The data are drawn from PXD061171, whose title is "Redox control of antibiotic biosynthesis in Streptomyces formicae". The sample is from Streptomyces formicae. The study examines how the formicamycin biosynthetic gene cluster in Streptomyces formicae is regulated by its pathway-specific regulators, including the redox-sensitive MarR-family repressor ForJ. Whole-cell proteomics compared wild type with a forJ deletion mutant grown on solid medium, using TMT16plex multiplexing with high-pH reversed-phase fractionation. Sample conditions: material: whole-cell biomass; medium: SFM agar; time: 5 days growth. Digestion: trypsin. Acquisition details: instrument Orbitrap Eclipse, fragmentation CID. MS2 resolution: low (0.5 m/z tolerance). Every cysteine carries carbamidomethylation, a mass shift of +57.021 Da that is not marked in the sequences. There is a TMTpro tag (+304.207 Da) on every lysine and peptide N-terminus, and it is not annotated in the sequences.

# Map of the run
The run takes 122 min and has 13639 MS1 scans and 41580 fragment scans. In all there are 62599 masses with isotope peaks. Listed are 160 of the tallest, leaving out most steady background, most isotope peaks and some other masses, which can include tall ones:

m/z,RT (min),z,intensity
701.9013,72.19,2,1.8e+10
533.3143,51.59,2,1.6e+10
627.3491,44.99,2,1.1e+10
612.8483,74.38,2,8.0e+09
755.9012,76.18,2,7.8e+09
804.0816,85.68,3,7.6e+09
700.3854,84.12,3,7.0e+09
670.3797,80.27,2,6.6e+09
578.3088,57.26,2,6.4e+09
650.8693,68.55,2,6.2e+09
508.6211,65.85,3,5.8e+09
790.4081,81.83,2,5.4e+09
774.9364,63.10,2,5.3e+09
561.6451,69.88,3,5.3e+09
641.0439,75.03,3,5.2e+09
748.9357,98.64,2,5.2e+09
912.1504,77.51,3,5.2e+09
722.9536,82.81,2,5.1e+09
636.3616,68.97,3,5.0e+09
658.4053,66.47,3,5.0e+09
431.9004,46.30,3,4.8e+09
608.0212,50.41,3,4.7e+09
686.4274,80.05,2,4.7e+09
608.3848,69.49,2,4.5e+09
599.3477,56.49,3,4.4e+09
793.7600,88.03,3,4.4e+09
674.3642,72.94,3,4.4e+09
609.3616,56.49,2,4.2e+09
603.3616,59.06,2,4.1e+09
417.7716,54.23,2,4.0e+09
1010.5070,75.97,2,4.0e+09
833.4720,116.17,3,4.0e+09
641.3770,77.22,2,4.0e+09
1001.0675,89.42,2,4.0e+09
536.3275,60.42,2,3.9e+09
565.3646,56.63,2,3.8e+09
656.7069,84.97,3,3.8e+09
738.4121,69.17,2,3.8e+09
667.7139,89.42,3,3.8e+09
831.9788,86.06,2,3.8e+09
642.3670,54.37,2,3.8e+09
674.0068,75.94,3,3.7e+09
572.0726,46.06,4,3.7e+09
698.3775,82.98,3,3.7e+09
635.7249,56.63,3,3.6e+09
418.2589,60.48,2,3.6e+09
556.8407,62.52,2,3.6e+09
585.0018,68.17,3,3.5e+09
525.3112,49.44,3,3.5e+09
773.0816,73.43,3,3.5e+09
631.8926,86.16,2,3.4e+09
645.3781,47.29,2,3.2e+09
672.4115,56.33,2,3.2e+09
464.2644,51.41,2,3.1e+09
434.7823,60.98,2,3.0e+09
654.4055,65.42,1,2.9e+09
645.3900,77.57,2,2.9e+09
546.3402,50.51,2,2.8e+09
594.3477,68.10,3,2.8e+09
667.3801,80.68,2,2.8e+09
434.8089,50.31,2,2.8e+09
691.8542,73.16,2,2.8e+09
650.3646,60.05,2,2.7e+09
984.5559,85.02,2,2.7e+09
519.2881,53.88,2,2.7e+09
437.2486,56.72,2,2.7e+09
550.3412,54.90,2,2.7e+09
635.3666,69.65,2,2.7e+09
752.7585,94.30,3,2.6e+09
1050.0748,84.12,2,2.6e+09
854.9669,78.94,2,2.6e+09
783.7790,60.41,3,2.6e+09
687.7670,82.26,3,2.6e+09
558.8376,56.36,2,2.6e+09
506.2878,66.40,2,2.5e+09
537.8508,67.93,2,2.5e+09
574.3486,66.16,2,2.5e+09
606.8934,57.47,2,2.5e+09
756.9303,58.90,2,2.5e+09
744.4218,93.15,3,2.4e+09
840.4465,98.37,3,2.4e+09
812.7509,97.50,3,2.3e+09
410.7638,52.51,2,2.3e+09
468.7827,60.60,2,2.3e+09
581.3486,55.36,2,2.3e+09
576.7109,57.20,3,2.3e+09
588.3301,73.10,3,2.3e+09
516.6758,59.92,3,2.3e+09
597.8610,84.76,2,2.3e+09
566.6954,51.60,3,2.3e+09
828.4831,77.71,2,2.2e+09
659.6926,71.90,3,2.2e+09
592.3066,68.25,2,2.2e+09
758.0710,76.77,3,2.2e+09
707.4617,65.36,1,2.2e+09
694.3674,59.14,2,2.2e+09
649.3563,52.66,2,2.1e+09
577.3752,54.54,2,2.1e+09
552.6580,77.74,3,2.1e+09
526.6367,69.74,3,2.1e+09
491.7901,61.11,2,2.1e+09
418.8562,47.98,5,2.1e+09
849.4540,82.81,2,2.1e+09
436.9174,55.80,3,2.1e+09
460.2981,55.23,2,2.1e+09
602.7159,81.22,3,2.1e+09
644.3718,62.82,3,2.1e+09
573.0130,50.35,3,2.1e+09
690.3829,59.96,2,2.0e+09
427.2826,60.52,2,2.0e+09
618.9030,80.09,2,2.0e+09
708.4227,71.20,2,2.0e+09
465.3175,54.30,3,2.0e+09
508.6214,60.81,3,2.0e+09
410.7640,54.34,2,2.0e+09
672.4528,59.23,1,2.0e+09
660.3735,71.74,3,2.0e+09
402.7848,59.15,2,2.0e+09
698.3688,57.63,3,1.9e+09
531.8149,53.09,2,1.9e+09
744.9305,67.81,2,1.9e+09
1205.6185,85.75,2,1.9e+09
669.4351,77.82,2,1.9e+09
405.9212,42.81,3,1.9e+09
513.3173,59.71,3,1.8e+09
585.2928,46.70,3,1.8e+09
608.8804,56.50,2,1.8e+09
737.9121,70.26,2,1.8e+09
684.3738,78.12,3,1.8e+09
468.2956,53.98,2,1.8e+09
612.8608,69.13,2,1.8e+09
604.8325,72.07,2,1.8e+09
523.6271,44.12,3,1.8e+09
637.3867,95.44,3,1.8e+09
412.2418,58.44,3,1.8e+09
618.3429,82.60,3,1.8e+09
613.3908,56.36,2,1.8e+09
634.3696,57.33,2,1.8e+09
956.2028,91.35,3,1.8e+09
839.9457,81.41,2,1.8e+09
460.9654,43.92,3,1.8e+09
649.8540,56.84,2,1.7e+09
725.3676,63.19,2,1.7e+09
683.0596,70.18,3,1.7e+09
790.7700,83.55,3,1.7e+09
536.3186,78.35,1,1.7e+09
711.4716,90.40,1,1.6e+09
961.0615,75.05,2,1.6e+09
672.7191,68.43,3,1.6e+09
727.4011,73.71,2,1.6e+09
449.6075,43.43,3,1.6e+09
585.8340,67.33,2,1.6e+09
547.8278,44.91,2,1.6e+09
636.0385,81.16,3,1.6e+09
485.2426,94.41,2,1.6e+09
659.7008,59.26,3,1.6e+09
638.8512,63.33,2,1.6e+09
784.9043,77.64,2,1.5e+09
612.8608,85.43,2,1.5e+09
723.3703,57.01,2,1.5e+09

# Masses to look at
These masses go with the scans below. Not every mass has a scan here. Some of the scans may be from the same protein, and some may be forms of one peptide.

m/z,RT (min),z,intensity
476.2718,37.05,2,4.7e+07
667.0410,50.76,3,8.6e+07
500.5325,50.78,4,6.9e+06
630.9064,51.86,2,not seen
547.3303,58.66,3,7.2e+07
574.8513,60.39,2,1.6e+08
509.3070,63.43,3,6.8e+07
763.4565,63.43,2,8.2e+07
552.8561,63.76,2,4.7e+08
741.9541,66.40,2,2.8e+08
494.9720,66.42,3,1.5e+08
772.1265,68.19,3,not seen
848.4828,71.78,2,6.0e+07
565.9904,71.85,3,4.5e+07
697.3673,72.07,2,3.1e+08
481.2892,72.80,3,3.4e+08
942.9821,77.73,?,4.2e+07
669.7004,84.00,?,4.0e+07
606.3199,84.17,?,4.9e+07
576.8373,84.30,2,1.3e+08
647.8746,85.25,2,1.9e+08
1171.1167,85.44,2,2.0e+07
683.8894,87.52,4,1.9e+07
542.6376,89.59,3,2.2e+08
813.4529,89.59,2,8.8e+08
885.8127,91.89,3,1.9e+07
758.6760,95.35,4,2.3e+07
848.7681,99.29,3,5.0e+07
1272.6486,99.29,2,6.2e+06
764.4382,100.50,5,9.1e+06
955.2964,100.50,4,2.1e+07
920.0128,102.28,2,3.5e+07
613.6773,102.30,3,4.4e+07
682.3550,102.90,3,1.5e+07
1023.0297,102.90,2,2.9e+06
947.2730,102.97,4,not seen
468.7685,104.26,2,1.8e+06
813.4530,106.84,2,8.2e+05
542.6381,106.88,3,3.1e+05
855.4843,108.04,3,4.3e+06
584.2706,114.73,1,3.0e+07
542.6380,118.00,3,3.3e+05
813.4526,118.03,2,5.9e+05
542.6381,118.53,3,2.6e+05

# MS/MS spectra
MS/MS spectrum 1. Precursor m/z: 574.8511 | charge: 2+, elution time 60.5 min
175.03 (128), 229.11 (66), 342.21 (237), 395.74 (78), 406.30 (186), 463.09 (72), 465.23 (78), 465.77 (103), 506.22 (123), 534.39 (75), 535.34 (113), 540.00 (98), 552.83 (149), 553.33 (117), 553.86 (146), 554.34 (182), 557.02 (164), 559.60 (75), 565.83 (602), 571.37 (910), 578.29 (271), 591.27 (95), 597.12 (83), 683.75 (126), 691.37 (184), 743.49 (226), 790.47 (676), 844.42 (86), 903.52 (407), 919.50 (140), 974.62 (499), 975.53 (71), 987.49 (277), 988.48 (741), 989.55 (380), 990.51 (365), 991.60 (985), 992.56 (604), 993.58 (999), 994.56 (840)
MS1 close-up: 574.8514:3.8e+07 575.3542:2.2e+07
Labelled peaks:
ion	m/z
y1	175.03
y5	571.37
y7	743.49
b1	406.30
b2	463.09
b3	578.29
b4	691.37
b5	790.47
b6	903.52
b7	974.62
y2-NH3	229.11
y3-NH3	342.21
y5-H2O	553.33
y5-NH3	554.34
precursor-H2O++	565.83
b7 13C	975.53
Best candidate: TGDLVLAR
Confidence: 0.99

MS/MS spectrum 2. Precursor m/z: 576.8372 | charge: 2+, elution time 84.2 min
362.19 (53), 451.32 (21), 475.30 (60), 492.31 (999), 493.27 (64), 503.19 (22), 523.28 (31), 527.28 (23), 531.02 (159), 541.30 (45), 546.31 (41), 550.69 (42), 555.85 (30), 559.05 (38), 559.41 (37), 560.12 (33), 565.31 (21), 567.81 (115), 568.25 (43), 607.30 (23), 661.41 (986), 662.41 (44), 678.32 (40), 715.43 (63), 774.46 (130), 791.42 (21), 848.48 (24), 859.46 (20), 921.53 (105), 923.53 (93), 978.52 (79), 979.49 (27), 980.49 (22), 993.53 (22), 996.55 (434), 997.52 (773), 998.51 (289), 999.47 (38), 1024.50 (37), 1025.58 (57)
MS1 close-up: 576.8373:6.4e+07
Labelled peaks:
ion	m/z
y4	492.31
y5	607.30
y6	678.32
y7	791.42
b2	475.30
b3	546.31
b4	661.41
b5	774.46
b6	921.53
b7	978.52
precursor-H2O++	567.81
y4 13C	493.27
b4 13C	662.41
b7 13C	979.49
Best candidate: GLADLFGR
Confidence: 0.99

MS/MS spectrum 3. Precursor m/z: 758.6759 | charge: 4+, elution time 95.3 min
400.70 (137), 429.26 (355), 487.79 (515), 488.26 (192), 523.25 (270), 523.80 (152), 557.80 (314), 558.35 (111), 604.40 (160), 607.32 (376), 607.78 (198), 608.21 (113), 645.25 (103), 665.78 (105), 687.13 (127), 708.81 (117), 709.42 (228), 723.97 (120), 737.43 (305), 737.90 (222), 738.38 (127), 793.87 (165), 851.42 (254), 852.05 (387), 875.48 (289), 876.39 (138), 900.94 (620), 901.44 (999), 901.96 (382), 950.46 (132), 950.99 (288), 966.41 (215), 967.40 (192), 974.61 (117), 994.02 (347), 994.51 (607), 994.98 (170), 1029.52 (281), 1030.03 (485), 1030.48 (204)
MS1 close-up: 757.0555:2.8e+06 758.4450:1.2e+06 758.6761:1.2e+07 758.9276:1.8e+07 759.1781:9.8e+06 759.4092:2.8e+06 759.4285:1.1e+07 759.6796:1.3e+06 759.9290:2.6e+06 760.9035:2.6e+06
Labelled peaks:
ion	m/z
y13++	708.81
y14++	737.43
y15++	793.87
y16++	851.42
y17++	901.44
y18++	950.99
y19++	994.51
y20++	1030.03
b3	604.40
b6	875.48
b7	974.61
b6 13C	876.39
Best candidate: ALDLTGVASVVDIGGGQGHLVHTLLER
Confidence: 0.90

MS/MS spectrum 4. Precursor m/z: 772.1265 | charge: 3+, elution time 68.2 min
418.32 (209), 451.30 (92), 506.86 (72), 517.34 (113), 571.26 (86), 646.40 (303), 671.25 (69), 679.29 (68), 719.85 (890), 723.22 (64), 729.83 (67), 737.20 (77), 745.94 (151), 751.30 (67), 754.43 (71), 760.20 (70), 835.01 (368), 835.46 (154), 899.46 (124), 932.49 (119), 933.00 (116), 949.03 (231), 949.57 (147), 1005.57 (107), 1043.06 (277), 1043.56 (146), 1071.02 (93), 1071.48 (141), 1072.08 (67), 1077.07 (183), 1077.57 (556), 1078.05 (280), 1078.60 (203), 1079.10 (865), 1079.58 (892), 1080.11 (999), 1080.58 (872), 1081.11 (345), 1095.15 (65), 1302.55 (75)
Labelled peaks:
ion	m/z
y1	451.30
y3++	506.86
y4++	571.26
y6++	679.29
y7++	729.83
y9++	835.01
y10++	899.46
y11++	949.03
b1	418.32
b2	517.34
b3	646.40
b9	1302.55
b11++	932.49
Best candidate: LVEPLTSEEEKK
Confidence: 0.99

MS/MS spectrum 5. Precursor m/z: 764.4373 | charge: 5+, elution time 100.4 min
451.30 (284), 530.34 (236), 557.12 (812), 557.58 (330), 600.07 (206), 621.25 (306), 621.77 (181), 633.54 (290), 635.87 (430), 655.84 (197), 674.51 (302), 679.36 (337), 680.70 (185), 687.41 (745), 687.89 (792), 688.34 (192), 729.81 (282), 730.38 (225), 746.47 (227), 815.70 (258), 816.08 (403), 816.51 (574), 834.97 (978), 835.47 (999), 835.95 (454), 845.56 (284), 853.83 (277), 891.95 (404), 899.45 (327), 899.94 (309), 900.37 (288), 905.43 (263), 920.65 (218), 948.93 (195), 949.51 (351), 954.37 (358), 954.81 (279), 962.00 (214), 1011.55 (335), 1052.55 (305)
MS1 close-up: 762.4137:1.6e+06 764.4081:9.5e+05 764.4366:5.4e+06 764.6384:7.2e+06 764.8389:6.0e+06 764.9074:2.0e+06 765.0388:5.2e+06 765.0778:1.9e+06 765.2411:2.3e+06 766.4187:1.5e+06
Labelled peaks:
ion	m/z
y1	451.30
y16+++	816.08
y17+++	853.83
y19+++	920.65
y20+++	954.37
b3	633.54
b4	746.47
b5	845.56
b14++	905.43
b15++	962.00
b16++	1011.55
Best candidate: NTILVLTSNLGSQYLVEPLTSEEEKK
Confidence: 0.99

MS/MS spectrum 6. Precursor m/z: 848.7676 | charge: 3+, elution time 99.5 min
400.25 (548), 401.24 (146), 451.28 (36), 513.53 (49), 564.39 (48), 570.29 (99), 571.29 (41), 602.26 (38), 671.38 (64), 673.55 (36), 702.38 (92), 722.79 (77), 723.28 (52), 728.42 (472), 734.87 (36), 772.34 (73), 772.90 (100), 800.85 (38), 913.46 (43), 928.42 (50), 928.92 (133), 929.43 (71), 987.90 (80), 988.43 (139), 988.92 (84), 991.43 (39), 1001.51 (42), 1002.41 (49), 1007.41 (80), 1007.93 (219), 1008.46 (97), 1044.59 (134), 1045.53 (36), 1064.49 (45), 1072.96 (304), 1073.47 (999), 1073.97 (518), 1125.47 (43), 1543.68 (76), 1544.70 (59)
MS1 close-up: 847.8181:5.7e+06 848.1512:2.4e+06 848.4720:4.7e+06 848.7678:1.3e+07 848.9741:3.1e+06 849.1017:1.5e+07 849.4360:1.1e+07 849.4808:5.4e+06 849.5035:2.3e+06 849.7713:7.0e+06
Labelled peaks:
ion	m/z
y4	400.25
y5	513.53
y6	570.29
y7	671.38
y10	1001.51
y20++	991.43
b11++	722.79
b12	1543.68
b12++	772.34
b13++	800.85
b16++	988.43
b18++	1073.47
b4-NH3	702.38
b15-H2O++	928.42
b17-H2O++	1007.41
y4 13C	401.24
y6 13C	571.29
b12 13C	1544.70
Best candidate: EEVGPDDIADVVGSWTGIPAGR
Confidence: 0.90

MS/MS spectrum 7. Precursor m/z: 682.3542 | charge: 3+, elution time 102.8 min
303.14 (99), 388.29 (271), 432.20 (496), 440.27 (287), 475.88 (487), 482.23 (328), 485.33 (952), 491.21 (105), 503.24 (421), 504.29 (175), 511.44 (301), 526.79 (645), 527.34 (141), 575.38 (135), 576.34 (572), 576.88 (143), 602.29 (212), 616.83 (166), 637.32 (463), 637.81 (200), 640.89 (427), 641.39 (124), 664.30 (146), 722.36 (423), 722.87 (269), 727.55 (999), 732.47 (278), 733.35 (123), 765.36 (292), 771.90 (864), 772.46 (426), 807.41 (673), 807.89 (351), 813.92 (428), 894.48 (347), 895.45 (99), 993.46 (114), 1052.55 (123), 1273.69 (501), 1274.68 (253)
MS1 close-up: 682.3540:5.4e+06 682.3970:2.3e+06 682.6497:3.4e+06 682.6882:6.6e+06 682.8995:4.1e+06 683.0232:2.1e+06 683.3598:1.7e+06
Labelled peaks:
ion	m/z
y2	303.14
y3	432.20
y4	503.24
y5	602.29
y6	765.36
y7	894.48
y8	993.46
b6++	491.21
b7	1052.55
b7++	526.79
b8++	576.34
b9++	640.89
b10++	722.36
b11++	771.90
b12++	807.41
y4 13C	504.29
y7 13C	895.45
Best candidate: EDLFTAAVEYVAEQR
Confidence: 0.99

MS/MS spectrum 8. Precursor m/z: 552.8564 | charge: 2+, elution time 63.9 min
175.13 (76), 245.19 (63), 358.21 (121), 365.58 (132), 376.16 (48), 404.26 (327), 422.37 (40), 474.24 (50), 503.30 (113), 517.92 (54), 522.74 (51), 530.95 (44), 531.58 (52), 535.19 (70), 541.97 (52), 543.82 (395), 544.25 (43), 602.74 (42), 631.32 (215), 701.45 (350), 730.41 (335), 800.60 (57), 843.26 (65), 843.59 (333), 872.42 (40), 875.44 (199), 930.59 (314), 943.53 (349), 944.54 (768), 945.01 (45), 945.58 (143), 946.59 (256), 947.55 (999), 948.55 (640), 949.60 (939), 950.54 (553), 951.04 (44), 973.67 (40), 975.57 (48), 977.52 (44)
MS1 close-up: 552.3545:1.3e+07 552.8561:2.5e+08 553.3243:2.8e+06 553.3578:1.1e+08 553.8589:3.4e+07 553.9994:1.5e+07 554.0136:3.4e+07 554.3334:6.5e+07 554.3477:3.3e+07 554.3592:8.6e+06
Labelled peaks:
ion	m/z
y1	175.13
y4	474.24
y6	701.45
b1	404.26
b2	503.30
b3	631.32
b4	730.41
b5	843.59
b6	930.59
y2-NH3	245.19
y3-NH3	358.21
a1	376.16
precursor-H2O++	543.82
Best candidate: VVQVLSR
Confidence: 0.99

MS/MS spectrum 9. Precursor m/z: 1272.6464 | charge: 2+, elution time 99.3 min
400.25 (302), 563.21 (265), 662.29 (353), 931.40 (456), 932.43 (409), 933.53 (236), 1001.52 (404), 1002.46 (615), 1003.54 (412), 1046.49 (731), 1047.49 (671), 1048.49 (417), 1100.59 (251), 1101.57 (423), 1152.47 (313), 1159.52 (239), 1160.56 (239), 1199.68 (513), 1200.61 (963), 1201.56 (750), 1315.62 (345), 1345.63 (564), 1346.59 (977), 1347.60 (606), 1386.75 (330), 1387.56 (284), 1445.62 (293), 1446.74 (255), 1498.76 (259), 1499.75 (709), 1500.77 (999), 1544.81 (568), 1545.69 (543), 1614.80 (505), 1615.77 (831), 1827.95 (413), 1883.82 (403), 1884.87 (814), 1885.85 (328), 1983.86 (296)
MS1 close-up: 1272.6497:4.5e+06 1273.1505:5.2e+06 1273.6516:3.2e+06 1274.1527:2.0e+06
Labelled peaks:
ion	m/z
y4	400.25
y10	1001.52
y11	1100.59
y12	1199.68
y15	1498.76
b2	563.21
b3	662.29
b6	931.40
b7	1046.49
b8	1159.52
b10	1345.63
Best candidate: EEVGPDDIADVVGSWTGIPAGR
Confidence: 0.90

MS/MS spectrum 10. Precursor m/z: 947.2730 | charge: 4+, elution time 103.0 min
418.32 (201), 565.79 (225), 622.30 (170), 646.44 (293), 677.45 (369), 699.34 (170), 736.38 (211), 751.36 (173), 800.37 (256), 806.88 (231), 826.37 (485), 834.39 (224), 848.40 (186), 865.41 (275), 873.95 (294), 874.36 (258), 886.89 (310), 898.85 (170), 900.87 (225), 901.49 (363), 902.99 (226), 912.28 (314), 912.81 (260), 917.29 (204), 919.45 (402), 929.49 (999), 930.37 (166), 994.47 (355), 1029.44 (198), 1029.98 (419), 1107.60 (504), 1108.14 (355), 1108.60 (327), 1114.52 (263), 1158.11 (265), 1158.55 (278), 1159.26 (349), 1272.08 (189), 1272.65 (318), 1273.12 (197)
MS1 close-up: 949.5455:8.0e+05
Labelled peaks:
ion	m/z
y19++	994.47
y20++	1029.98
y22++	1107.60
y23++	1158.55
y25++	1272.65
b1	418.32
b4	677.45
y6-NH3	751.36
y17++ or b16++	900.87
Best candidate: ITSAPVADALDLTGVASVVDIGGGQGHLVHTLLER
Confidence: 0.90

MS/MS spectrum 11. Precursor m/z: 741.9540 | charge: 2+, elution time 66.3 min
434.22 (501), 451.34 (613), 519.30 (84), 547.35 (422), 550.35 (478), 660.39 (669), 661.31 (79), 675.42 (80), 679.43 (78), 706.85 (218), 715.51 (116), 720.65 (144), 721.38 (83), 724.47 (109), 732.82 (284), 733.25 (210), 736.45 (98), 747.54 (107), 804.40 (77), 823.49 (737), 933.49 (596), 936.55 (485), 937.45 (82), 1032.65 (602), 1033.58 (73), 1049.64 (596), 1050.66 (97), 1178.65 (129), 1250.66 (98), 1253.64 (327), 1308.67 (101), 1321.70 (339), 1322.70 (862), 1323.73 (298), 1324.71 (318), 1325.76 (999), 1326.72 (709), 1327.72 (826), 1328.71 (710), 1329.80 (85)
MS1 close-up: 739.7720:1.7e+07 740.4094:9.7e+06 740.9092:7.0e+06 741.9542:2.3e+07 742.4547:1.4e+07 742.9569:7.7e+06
Labelled peaks:
ion	m/z
y1	451.34
y2	550.35
y3	679.43
y4	736.45
y5	823.49
y6	936.55
y7	1049.64
b1	434.22
b2	547.35
b3	660.39
b4	747.54
b5	804.40
b6	933.49
b7	1032.65
a2	519.30
precursor-H2O++	732.82
y6 13C	937.45
b7 13C	1033.58
y7 13C	1050.66
Best candidate: EILSGEVK
Confidence: 0.99

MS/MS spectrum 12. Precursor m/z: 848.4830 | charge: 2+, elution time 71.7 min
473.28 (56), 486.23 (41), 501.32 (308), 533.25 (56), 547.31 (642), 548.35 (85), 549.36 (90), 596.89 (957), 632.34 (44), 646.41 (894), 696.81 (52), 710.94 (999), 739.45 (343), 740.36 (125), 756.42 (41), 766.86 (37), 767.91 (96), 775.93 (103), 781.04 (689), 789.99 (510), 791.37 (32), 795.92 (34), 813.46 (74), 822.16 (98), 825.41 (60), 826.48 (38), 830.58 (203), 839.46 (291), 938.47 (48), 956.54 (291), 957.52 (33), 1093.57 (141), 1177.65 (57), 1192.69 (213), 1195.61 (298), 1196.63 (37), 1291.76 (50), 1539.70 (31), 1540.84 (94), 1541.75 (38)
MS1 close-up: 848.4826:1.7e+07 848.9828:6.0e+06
Labelled peaks:
ion	m/z
y7	740.36
y12	1195.61
b2	501.32
b5	756.42
b7	956.54
b8	1093.57
b8++	547.31
b9	1192.69
b9++	596.89
b10	1291.76
b10++	646.41
b11++	710.94
b12++	739.45
b13++	789.99
y5-H2O	486.23
y12-H2O	1177.65
b6-H2O	825.41
b7-H2O	938.47
b13-H2O++	781.04
a2	473.28
precursor-H2O++	839.46
b7 13C	957.52
y12 13C	1196.63
Best candidate: PVPGTSLHVVEGTV
Confidence: 0.99

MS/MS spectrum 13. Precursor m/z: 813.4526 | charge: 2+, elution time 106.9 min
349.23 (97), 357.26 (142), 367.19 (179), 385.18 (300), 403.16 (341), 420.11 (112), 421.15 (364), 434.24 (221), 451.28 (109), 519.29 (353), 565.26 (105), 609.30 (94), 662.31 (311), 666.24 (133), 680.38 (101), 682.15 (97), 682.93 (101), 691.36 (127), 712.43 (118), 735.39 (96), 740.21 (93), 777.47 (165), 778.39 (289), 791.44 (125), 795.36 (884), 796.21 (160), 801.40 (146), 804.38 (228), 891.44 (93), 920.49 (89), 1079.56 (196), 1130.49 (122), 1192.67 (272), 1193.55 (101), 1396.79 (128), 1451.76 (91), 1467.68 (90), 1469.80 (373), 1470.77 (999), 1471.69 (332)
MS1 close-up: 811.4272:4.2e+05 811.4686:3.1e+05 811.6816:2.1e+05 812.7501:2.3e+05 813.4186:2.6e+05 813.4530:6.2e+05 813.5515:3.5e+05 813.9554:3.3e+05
Labelled peaks:
ion	m/z
y7	691.36
y8++	403.16
y9	891.44
y11	1079.56
y12	1192.67
b1	434.24
b4	735.39
b12	1451.76
a2	519.29
y12 13C	1193.55
Best candidate: ELGMSLGFAGALR
Confidence: 0.99

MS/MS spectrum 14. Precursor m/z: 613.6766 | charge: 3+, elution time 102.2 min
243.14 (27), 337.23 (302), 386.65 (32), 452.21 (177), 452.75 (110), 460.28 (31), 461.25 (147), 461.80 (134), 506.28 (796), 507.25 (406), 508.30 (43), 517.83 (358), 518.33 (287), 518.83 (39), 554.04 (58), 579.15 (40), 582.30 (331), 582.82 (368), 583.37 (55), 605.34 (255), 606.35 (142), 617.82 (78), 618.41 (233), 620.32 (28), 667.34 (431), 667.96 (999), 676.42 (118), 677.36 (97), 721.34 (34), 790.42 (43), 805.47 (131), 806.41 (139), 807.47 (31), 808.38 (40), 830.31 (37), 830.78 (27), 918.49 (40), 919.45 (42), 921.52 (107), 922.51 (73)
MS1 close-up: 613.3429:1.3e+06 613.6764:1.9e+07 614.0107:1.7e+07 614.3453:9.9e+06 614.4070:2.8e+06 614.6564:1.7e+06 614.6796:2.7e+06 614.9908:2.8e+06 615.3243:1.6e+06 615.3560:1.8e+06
Labelled peaks:
ion	m/z
y4	506.28
y5	605.34
y6	676.42
y7	805.47
y8	918.49
b3	620.32
b4	721.34
b5	808.38
b6	921.52
b6++	461.25
b7++	517.83
b8++	582.82
b9++	617.82
b5-H2O	790.42
b10++ or y12++	667.34
b6 13C	922.51
Best candidate: DSLTSLLEAVPSFR
Confidence: 0.99

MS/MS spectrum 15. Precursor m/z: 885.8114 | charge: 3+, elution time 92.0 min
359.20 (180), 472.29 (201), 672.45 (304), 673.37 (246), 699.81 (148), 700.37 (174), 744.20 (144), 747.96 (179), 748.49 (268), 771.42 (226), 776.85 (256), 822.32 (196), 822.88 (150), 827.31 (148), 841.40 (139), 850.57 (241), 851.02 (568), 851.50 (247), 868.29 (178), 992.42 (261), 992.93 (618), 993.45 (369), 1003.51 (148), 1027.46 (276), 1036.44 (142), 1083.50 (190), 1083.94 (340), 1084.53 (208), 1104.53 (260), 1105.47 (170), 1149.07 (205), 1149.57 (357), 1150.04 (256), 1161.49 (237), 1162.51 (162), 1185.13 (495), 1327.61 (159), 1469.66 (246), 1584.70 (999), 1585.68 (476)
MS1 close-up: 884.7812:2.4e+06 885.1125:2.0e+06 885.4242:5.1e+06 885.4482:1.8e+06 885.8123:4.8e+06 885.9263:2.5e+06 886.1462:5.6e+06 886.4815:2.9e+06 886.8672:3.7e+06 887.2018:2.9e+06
Labelled peaks:
ion	m/z
y3	359.20
y4	472.29
y6	672.45
y7	771.42
y13++	699.81
y14++	747.96
y15++	776.85
y16++	827.31
b7	1003.51
b8	1104.53
b9	1161.49
b14++	822.32
b17++	992.93
b18++	1036.44
b20++	1149.57
b18-H2O++ or b18-NH3++	1027.46
b19-H2O++ or y10	1083.50
b8 13C	1105.47
b9 13C	1162.51
Best candidate: TPEGQDATGPGEQALQVSLLALR
Confidence: 0.90

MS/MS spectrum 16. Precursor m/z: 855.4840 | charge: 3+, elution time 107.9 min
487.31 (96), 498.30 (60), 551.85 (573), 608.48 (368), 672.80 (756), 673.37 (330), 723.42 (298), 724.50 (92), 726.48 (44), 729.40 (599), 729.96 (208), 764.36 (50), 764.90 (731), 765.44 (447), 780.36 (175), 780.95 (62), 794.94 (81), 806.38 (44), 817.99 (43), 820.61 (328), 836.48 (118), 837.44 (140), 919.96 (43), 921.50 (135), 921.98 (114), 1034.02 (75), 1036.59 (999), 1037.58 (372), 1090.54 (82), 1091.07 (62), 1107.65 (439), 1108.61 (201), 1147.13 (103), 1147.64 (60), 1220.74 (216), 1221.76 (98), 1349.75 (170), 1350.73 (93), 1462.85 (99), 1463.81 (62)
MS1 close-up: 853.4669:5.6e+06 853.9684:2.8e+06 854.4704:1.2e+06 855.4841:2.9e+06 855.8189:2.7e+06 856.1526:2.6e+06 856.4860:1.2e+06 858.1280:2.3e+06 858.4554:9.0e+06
Labelled peaks:
ion	m/z
y4	498.30
y6	726.48
y9	1036.59
y10	1107.65
y11	1220.74
y12	1349.75
y13	1462.85
y16++	921.98
b4	723.42
b5	836.48
b6++	487.31
b7++	551.85
b9++	672.80
b10++	729.40
b11++	764.90
b14++	919.96
b16++	1034.02
b17++	1090.54
b18++	1147.13
b8++ or b3	608.48
b4 13C	724.50
y9 13C	1037.58
y10 13C	1108.61
y11 13C	1221.76
y12 13C	1350.73
y13 13C	1463.81
Best candidate: FGVDLHEIEIAPNVLDLLPR
Confidence: 0.99

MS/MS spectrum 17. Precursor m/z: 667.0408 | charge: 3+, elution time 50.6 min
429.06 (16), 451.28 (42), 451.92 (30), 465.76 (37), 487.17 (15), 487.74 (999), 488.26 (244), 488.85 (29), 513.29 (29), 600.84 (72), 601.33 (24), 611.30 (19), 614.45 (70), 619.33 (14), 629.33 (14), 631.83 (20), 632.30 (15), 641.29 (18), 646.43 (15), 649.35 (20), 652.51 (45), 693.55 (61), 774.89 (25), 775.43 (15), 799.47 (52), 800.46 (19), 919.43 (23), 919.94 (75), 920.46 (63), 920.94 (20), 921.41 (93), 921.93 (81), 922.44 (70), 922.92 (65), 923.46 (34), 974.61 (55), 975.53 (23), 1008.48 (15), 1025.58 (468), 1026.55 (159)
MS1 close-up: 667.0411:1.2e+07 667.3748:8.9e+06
Labelled peaks:
ion	m/z
y1	451.28
y2	614.45
y4	799.47
y6	1025.58
y6++	513.29
b6	974.61
b6++	487.74
b8++	600.84
b10++	693.55
b11++	774.89
y4 13C	800.46
b6 13C	975.53
y6 13C	1026.55
Best candidate: RVTTPDPEGQYK
Confidence: 0.99

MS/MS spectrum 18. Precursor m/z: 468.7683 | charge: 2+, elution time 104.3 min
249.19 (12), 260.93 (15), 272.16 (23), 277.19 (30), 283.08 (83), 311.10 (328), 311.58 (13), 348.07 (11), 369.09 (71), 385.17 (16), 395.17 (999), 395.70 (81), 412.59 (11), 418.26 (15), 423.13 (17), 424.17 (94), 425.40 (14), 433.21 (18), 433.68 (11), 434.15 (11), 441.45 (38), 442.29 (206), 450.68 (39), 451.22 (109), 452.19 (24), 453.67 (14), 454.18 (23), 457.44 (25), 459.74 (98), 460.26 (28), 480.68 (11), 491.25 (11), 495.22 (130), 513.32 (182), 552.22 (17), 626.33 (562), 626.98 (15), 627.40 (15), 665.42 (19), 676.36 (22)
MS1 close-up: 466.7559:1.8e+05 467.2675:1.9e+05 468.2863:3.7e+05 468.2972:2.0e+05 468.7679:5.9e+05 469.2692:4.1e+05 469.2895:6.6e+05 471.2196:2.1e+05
Labelled peaks: nothing assigned
Best candidate: no peptide assigned

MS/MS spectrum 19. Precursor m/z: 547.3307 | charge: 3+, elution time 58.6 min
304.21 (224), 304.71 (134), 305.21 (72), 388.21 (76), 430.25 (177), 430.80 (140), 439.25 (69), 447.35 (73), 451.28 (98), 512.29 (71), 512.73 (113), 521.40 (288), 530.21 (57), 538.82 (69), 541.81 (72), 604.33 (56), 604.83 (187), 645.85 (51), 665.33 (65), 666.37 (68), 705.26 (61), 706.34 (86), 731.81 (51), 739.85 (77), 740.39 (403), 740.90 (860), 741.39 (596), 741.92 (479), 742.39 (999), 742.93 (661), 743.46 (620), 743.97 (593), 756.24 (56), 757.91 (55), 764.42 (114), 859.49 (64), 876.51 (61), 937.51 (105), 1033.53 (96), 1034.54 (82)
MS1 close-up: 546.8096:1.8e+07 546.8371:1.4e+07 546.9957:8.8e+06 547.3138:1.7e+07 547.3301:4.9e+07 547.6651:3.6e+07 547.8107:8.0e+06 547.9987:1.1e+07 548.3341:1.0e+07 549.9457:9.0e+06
Labelled peaks:
ion	m/z
y1	451.28
y2++	304.21
y5	876.51
b2	447.35
b4	665.33
b5	764.42
b8	1033.53
y5-NH3	859.49
Best candidate: AAFAVPGDRK
Confidence: 0.90

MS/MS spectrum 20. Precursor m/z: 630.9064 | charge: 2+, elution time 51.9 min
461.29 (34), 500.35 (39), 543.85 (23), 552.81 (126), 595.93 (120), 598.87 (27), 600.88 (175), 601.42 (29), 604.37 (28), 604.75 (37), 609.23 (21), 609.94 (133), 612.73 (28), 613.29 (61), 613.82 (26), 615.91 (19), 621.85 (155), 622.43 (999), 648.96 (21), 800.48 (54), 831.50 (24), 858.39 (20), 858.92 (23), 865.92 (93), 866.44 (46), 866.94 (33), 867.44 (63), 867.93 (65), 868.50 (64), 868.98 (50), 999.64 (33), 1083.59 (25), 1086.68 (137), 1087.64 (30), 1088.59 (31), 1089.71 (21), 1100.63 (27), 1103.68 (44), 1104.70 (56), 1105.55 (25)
Labelled peaks:
ion	m/z
y7	800.48
b1	461.29
b6	999.64
b7	1086.68
b5-H2O	868.50
precursor-H2O++	621.85
b7 13C	1087.64
Best candidate: RVVQVLSR
Confidence: 0.45

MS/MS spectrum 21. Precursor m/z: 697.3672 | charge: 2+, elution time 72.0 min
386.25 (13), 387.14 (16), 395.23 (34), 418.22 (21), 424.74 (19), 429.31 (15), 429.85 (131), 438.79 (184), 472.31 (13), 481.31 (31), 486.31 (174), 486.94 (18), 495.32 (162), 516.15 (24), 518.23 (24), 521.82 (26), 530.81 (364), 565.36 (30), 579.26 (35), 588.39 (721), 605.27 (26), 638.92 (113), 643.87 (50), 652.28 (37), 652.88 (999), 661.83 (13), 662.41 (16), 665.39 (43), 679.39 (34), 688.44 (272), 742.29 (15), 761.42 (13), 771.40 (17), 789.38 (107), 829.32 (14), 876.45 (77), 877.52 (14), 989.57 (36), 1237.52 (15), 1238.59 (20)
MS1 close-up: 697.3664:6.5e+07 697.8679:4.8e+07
Labelled peaks:
ion	m/z
y5	518.23
y6	605.27
b1	418.22
b2	565.36
b3	652.28
b4	789.38
b5	876.45
b5++	438.79
b6	989.57
b6++	495.32
b7++	530.81
b8++	588.39
b9++	652.88
b4-H2O	771.40
b5-H2O++	429.85
b6-H2O++	486.31
precursor-H2O++	688.44
b5 13C	877.52
Best candidate: LFSHSLADEA
Confidence: 0.99

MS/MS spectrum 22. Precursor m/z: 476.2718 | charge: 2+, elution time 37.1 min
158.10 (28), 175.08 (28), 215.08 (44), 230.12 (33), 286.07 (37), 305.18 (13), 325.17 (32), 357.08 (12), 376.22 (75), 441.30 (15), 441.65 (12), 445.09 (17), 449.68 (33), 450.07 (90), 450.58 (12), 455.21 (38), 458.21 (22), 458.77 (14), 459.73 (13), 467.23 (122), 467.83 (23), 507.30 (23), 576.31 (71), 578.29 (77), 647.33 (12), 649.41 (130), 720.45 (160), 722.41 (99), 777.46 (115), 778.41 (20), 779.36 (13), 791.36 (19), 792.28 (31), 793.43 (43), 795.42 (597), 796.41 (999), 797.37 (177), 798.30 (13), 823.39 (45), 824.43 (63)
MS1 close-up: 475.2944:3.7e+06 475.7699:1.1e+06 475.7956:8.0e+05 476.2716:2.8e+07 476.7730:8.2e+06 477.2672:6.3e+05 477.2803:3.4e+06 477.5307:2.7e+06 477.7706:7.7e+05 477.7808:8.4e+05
Labelled peaks:
ion	m/z
y1	175.08
y6	576.31
b1	376.22
b2	507.30
b3	578.29
b4	649.41
b5	720.45
b6	777.46
y1-NH3	158.10
y2-NH3	215.08
y3-NH3	286.07
precursor-H2O++	467.23
b6 13C	778.41
Best candidate: AMAAAGR
Confidence: 0.99

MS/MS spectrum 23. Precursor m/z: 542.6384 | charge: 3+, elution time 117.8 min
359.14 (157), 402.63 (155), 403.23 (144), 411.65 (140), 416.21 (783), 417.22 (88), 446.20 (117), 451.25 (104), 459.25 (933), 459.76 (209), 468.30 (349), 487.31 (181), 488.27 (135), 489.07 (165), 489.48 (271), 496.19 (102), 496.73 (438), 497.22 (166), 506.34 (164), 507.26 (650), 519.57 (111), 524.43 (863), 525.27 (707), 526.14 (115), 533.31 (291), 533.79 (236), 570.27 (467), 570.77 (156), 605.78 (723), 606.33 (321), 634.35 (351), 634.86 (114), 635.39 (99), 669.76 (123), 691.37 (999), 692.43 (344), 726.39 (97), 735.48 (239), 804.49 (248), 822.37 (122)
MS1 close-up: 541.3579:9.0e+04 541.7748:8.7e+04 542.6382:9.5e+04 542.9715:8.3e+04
The same neutral mass as scan 13, in a different charge state, but 11 min later. Recurring here: scan 13's b4, y7 and y8++.
Labelled peaks:
ion	m/z
y3	359.14
y4	416.21
y5	487.31
y7	691.37
y8	804.49
y8++	403.23
y9++	446.20
b4	735.48
b5	822.37
b6++	468.30
b7++	496.73
b8++	570.27
b9++	605.78
b11++	669.76
b12++	726.39
b6-H2O++	459.25
y6 or b10++	634.35
y4 13C	417.22
y7 13C	692.43
Best candidate: ELGMSLGFAGALR
Confidence: 0.99

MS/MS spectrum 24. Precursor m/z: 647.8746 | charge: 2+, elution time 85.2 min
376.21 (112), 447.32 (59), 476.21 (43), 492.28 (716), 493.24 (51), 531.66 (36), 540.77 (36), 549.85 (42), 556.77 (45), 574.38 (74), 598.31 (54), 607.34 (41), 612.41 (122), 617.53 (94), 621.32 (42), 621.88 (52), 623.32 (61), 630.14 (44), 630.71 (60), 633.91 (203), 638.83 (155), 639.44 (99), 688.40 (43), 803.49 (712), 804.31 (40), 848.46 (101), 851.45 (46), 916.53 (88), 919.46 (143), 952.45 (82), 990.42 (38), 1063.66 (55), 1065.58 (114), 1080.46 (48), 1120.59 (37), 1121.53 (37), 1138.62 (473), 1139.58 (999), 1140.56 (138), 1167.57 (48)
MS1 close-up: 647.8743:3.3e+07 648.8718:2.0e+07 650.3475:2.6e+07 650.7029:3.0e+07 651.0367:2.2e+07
Against scan 2, this peptide measures about 142.07 Da heavier. Recurring here: scan 2's y4 and y5. Shifted by that mass: that scan's b2 to 617.53 (b4 here), b3 to 688.40 (b5 here), b4 to 803.49 (b6 here), b5 to 916.53 (b7 here), b6 to 1063.66 (b8 here).
Labelled peaks:
ion	m/z
y4	492.28
y5	607.34
y8	848.46
y9	919.46
b1	376.21
b2	447.32
b4	617.53
b5	688.40
b6	803.49
b7	916.53
b8	1063.66
b9	1120.59
precursor-H2O++	638.83
y4 13C	493.24
b6 13C	804.31
Best candidate: AAGLADLFGR
Confidence: 0.99

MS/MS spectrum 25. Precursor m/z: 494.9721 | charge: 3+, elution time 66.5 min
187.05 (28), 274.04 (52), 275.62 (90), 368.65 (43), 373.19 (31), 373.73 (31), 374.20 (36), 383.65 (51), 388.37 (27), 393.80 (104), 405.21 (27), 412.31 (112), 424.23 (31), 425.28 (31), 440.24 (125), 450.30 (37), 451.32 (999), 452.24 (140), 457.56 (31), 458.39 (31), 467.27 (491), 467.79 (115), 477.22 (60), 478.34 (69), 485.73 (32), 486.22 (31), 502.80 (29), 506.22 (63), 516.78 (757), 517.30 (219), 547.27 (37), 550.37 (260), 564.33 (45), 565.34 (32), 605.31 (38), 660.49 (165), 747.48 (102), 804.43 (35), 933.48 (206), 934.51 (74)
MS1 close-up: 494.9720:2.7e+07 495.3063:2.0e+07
Same neutral mass as scan 11, in a different charge state and at about the same time. The peaks in common include that scan's b2, b3, b4, b5, b6, y1 and y2.
Labelled peaks:
ion	m/z
y1	451.32
y2	550.37
y2++	275.62
y4++	368.65
y5++	412.31
b2	547.27
b3	660.49
b4	747.48
b4++	374.20
b5	804.43
b6	933.48
b6++	467.27
b7++	516.78
b5-H2O++	393.80
b6-H2O++	458.39
y1 13C	452.24
b6 13C	934.51
Best candidate: EILSGEVK
Confidence: 0.99

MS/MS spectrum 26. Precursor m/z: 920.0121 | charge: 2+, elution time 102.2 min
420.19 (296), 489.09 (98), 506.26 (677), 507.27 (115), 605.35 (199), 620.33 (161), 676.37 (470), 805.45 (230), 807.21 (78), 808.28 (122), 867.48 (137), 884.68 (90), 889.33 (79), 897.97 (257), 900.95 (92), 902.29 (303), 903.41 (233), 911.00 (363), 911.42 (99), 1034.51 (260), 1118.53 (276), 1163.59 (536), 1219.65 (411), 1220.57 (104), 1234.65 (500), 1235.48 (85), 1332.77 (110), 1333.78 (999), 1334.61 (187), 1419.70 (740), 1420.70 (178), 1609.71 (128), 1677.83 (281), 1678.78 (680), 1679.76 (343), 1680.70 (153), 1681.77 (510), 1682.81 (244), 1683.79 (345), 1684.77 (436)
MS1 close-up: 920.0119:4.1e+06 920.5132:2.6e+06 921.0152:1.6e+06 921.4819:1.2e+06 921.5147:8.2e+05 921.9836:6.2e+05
The same neutral mass as scan 14, at another charge and at about the same time. Shared peaks include that scan's b3, b5, y4, y5, y6 and y7.
Labelled peaks:
ion	m/z
y4	506.26
y5	605.35
y6	676.37
y7	805.45
y10	1118.53
y11	1219.65
y12	1332.77
y13	1419.70
b1	420.19
b2	507.27
b3	620.33
b5	808.28
b7	1034.51
b8	1163.59
b9	1234.65
b10	1333.78
b2-H2O or y4-NH3	489.09
precursor-H2O++	911.00
y11 13C	1220.57
b9 13C	1235.48
b10 13C	1334.61
y13 13C	1420.70
Best candidate: DSLTSLLEAVPSFR
Confidence: 0.99

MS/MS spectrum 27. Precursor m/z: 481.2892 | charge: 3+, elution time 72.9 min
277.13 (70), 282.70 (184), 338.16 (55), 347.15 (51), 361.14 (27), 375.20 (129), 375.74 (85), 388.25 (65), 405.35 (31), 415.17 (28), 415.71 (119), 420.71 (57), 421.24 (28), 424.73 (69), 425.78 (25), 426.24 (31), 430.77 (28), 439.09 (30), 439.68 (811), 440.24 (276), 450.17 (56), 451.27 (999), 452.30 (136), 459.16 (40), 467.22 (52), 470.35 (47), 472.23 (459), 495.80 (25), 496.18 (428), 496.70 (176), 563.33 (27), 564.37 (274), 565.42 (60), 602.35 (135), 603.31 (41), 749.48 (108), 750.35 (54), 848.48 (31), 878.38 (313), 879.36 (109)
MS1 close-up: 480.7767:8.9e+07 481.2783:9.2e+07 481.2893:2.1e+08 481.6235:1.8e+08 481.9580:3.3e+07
Labelled peaks:
ion	m/z
y1	451.27
y2	564.37
y2++	282.70
y4++	420.71
b3	602.35
b4	749.48
b4++	375.20
b5	878.38
b5++	439.68
b6++	496.18
b5-H2O++	430.77
y1 13C	452.30
y2 13C	565.42
b3 13C	603.31
b4 13C	750.35
b5 13C	879.36
Best candidate: APEFELK
Confidence: 0.75
Also possible: MEELALK, 0.15
More than one peptide fits the precursor and some of the fragments.

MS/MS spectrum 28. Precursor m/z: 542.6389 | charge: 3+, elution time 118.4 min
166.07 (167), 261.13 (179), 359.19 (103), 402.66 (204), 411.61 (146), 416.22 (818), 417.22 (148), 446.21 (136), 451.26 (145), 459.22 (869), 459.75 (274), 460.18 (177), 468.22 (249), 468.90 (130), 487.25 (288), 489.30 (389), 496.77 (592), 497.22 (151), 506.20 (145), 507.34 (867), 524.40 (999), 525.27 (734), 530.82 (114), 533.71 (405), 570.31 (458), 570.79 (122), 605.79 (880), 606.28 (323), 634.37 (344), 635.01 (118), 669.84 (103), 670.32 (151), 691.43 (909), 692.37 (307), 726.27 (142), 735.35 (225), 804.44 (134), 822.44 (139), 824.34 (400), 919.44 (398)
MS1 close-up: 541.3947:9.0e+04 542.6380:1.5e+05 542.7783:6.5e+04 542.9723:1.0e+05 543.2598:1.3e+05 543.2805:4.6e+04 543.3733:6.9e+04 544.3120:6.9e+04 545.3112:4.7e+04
Same precursor as scan 23. Shared peaks include scan 23's b9++, b12++, y3, y4, y5, y7, y8 and y9++.
Labelled peaks:
ion	m/z
y3	359.19
y4	416.22
y5	487.25
y7	691.43
y8	804.44
y8++	402.66
y9++	446.21
b4	735.35
b5	822.44
b6++	468.22
b7++	496.77
b8++	570.31
b9++	605.79
b11++	670.32
b12++	726.27
b6-H2O++	459.22
y6 or b10++	634.37
y4 13C	417.22
y7 13C	692.37
Best candidate: ELGMSLGFAGALR
Confidence: 0.99

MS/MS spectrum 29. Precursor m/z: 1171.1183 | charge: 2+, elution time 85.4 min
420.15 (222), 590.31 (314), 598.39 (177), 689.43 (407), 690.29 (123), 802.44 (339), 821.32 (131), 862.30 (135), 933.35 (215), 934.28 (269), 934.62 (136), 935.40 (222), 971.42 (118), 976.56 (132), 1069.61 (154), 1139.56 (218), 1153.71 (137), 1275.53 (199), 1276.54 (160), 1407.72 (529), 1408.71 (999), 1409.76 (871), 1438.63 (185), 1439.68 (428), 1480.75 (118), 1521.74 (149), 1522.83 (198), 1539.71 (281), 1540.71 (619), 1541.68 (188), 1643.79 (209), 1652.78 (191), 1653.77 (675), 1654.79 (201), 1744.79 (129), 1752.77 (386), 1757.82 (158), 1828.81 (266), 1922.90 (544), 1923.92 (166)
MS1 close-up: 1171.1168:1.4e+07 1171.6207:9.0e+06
Labelled peaks:
ion	m/z
y7	862.30
y11	1275.53
y12	1438.63
y13	1539.71
y14	1652.78
y16++	933.35
b1	420.15
b3	590.31
b4	689.43
b5	802.44
y13-H2O	1521.74
b4 13C	690.29
y11 13C	1276.54
Best candidate: DGLVLTYNGELYNAPELR
Confidence: 0.90

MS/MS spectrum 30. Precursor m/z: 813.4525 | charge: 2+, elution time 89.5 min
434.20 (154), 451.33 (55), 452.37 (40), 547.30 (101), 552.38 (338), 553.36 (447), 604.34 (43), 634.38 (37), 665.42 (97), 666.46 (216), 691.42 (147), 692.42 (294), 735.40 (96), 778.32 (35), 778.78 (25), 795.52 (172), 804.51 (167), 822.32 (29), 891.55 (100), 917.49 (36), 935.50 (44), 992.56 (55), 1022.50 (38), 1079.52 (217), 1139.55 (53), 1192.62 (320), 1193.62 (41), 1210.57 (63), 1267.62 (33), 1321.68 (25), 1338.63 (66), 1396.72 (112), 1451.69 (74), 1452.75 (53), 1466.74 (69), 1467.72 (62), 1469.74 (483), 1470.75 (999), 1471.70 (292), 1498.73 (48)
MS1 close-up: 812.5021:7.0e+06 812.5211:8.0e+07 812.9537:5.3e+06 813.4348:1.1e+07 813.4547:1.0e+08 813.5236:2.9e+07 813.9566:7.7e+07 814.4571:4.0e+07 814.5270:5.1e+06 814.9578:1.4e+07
The same precursor as scan 13, but 17 min earlier. Recurring here: scan 13's b1, b4, b12, y7, y9, y11 and y12.
Labelled peaks:
ion	m/z
y6	634.38
y7	691.42
y9	891.55
y10	1022.50
y11	1079.52
y12	1192.62
b1	434.20
b2	547.30
b3	604.34
b4	735.40
b5	822.32
b6	935.50
b7	992.56
b8	1139.55
b9	1210.57
b10	1267.62
b11	1338.63
b12	1451.69
b6-H2O	917.49
b11-NH3	1321.68
b12 13C	1452.75
Best candidate: ELGMSLGFAGALR
Confidence: 0.99

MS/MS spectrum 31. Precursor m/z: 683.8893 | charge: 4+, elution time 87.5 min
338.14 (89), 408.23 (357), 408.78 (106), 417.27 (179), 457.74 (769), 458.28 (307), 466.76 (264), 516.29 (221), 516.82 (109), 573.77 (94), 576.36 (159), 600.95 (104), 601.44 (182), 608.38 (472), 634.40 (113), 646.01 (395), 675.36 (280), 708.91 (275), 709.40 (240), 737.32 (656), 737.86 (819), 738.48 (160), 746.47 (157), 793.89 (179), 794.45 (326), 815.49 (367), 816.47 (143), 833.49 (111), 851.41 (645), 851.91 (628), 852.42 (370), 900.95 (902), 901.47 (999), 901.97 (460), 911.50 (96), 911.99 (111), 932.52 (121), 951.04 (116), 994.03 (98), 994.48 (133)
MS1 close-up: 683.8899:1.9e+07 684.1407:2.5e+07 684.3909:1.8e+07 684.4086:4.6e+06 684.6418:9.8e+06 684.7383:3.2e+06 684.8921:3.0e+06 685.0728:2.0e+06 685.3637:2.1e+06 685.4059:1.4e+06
Against scan 3, this peptide measures about 299.15 Da lighter. The peaks in common include scan 3's y13++, y14++, y15++, y16++, y17++ and y19++. Shifted by that mass: scan 3's b6 to 576.36 (b3 here), b7 to 675.36 (b4 here).
Labelled peaks:
ion	m/z
y3	417.27
y13++	708.91
y14++	737.86
y15++	793.89
y16++	851.41
y17++	901.47
y18+++	634.40
y19++	994.48
b3	576.36
b4	675.36
b5	746.47
b6	833.49
b7	932.52
b6-H2O	815.49
b6-H2O 13C	816.47
Best candidate: LTGVASVVDIGGGQGHLVHTLLER
Confidence: 0.90

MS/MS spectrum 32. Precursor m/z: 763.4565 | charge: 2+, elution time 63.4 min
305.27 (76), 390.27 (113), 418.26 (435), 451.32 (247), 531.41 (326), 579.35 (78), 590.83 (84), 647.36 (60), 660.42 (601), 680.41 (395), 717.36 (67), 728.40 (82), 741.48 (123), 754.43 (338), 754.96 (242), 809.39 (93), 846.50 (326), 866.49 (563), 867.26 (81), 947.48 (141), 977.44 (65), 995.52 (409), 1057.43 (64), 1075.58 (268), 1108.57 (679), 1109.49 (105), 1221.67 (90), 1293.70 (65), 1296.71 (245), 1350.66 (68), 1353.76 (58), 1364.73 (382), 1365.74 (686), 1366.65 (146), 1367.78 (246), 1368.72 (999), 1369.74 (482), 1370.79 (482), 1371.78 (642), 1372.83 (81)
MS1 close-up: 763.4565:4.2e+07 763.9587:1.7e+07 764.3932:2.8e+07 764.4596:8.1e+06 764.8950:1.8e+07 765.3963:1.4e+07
Labelled peaks:
ion	m/z
y1	451.32
y2	579.35
y3	680.41
y4	809.39
y5	866.49
y6	995.52
y7	1108.57
b1	418.26
b2	531.41
b3	660.42
b4	717.36
b5	846.50
b6	947.48
b7	1075.58
y6-H2O	977.44
b7-H2O	1057.43
a1	390.27
precursor-H2O++	754.43
y7 13C	1109.49
Best candidate: LLEGETQK
Confidence: 0.99

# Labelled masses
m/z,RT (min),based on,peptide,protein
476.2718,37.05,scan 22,AMAAAGR,O-methyltransferase (A0A291QIR9)
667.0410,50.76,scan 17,RVTTPDPEGQYK,clpB
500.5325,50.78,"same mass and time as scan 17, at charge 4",RVTTPDPEGQYK,clpB
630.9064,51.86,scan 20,RVVQVLSR (only a guess),"clpB, if the peptide is right"
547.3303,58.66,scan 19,AAFAVPGDRK,asparagine synthase (glutamine-hydrolyzing) (A0A291Q0G2)
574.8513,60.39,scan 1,TGDLVLAR,asparagine synthase (glutamine-hydrolyzing) (A0A291Q0G2)
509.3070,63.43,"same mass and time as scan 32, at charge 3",LLEGETQK,clpB
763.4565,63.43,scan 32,LLEGETQK,clpB
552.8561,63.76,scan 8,VVQVLSR,clpB
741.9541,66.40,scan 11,EILSGEVK,clpB
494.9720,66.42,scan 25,EILSGEVK,clpB
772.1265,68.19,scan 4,LVEPLTSEEEKK,clpB
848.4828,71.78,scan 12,PVPGTSLHVVEGTV,O-methyltransferase (A0A291QIR9)
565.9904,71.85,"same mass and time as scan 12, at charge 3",PVPGTSLHVVEGTV,O-methyltransferase (A0A291QIR9)
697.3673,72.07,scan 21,LFSHSLADEA,Indole-3-glycerol phosphate synthase (A0A291QIK4)
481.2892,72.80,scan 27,APEFELK (uncertain),"Alkyl hydroperoxide reductase E (A0A291Q7J0), if the peptide is right"
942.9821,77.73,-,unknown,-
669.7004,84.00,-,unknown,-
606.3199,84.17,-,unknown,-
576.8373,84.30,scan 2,GLADLFGR,O-methyltransferase (A0A291QIR9)
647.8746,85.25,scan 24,AAGLADLFGR,O-methyltransferase (A0A291QIR9)
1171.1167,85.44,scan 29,DGLVLTYNGELYNAPELR,asparagine synthase (glutamine-hydrolyzing) (A0A291Q0G2)
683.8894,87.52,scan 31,LTGVASVVDIGGGQGHLVHTLLER,O-methyltransferase (A0A291QIR9)
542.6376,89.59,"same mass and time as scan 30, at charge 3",ELGMSLGFAGALR,O-methyltransferase (A0A291QIR9)
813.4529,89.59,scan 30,ELGMSLGFAGALR,O-methyltransferase (A0A291QIR9)
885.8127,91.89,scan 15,TPEGQDATGPGEQALQVSLLALR,Indole-3-glycerol phosphate synthase (A0A291QIK4)
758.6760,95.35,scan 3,ALDLTGVASVVDIGGGQGHLVHTLLER,O-methyltransferase (A0A291QIR9)
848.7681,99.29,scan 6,EEVGPDDIADVVGSWTGIPAGR,clpB
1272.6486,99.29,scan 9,EEVGPDDIADVVGSWTGIPAGR,clpB
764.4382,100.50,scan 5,NTILVLTSNLGSQYLVEPLTSEEEKK,clpB
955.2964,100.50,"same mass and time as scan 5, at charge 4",NTILVLTSNLGSQYLVEPLTSEEEKK,clpB
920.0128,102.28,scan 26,DSLTSLLEAVPSFR,Putative DNA-binding protein (A0A291QHC9)
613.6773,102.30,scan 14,DSLTSLLEAVPSFR,Putative DNA-binding protein (A0A291QHC9)
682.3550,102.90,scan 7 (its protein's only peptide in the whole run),EDLFTAAVEYVAEQR,"Transcriptional regulator, TetR family (A0A291QAS9) (rests on one peptide)"
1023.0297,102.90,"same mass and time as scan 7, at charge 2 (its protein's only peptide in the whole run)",EDLFTAAVEYVAEQR,"Transcriptional regulator, TetR family (A0A291QAS9) (rests on one peptide)"
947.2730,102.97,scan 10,ITSAPVADALDLTGVASVVDIGGGQGHLVHTLLER,O-methyltransferase (A0A291QIR9)
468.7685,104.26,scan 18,unknown,-
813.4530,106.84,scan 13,ELGMSLGFAGALR,O-methyltransferase (A0A291QIR9)
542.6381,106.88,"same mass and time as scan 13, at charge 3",ELGMSLGFAGALR,O-methyltransferase (A0A291QIR9)
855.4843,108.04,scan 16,FGVDLHEIEIAPNVLDLLPR,asparagine synthase (glutamine-hydrolyzing) (A0A291Q0G2)
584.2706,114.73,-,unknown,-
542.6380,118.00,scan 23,ELGMSLGFAGALR,O-methyltransferase (A0A291QIR9)
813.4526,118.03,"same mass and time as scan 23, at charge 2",ELGMSLGFAGALR,O-methyltransferase (A0A291QIR9)
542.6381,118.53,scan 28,ELGMSLGFAGALR,O-methyltransferase (A0A291QIR9)

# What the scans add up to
- Scans 1, 16, 19 and 29: 4 peptides of asparagine synthase (glutamine-hydrolyzing) (KY5_0162c, A0A291Q0G2). These scans cover residues 67-84, 131-138, 315-334 and 526-535 of its 641 residues.
- Scans 2, 3, 10, 12, 13, 22, 23, 24, 28, 30 and 31: 8 peptides of O-methyltransferase (KY5_6672c, A0A291QIR9). These scans cover residues 18-30, 163-197, 265-271, 310-319 and 329-342 of its 342 residues.
- Scans 4, 5, 6, 8, 9, 11, 17, 25 and 32: 7 peptides of Chaperone protein ClpB (clpB, A0A291QCB4). These scans cover residues 149-160, 191-197, 535-564, 717-742 and 836-843 of its 867 residues. Scan 20 may belong here too.
- Scans 15 and 21: 2 peptides of Indole-3-glycerol phosphate synthase (KY5_6257, A0A291QIK4). These scans cover residues 60-82 and 145-154 of its 154 residues.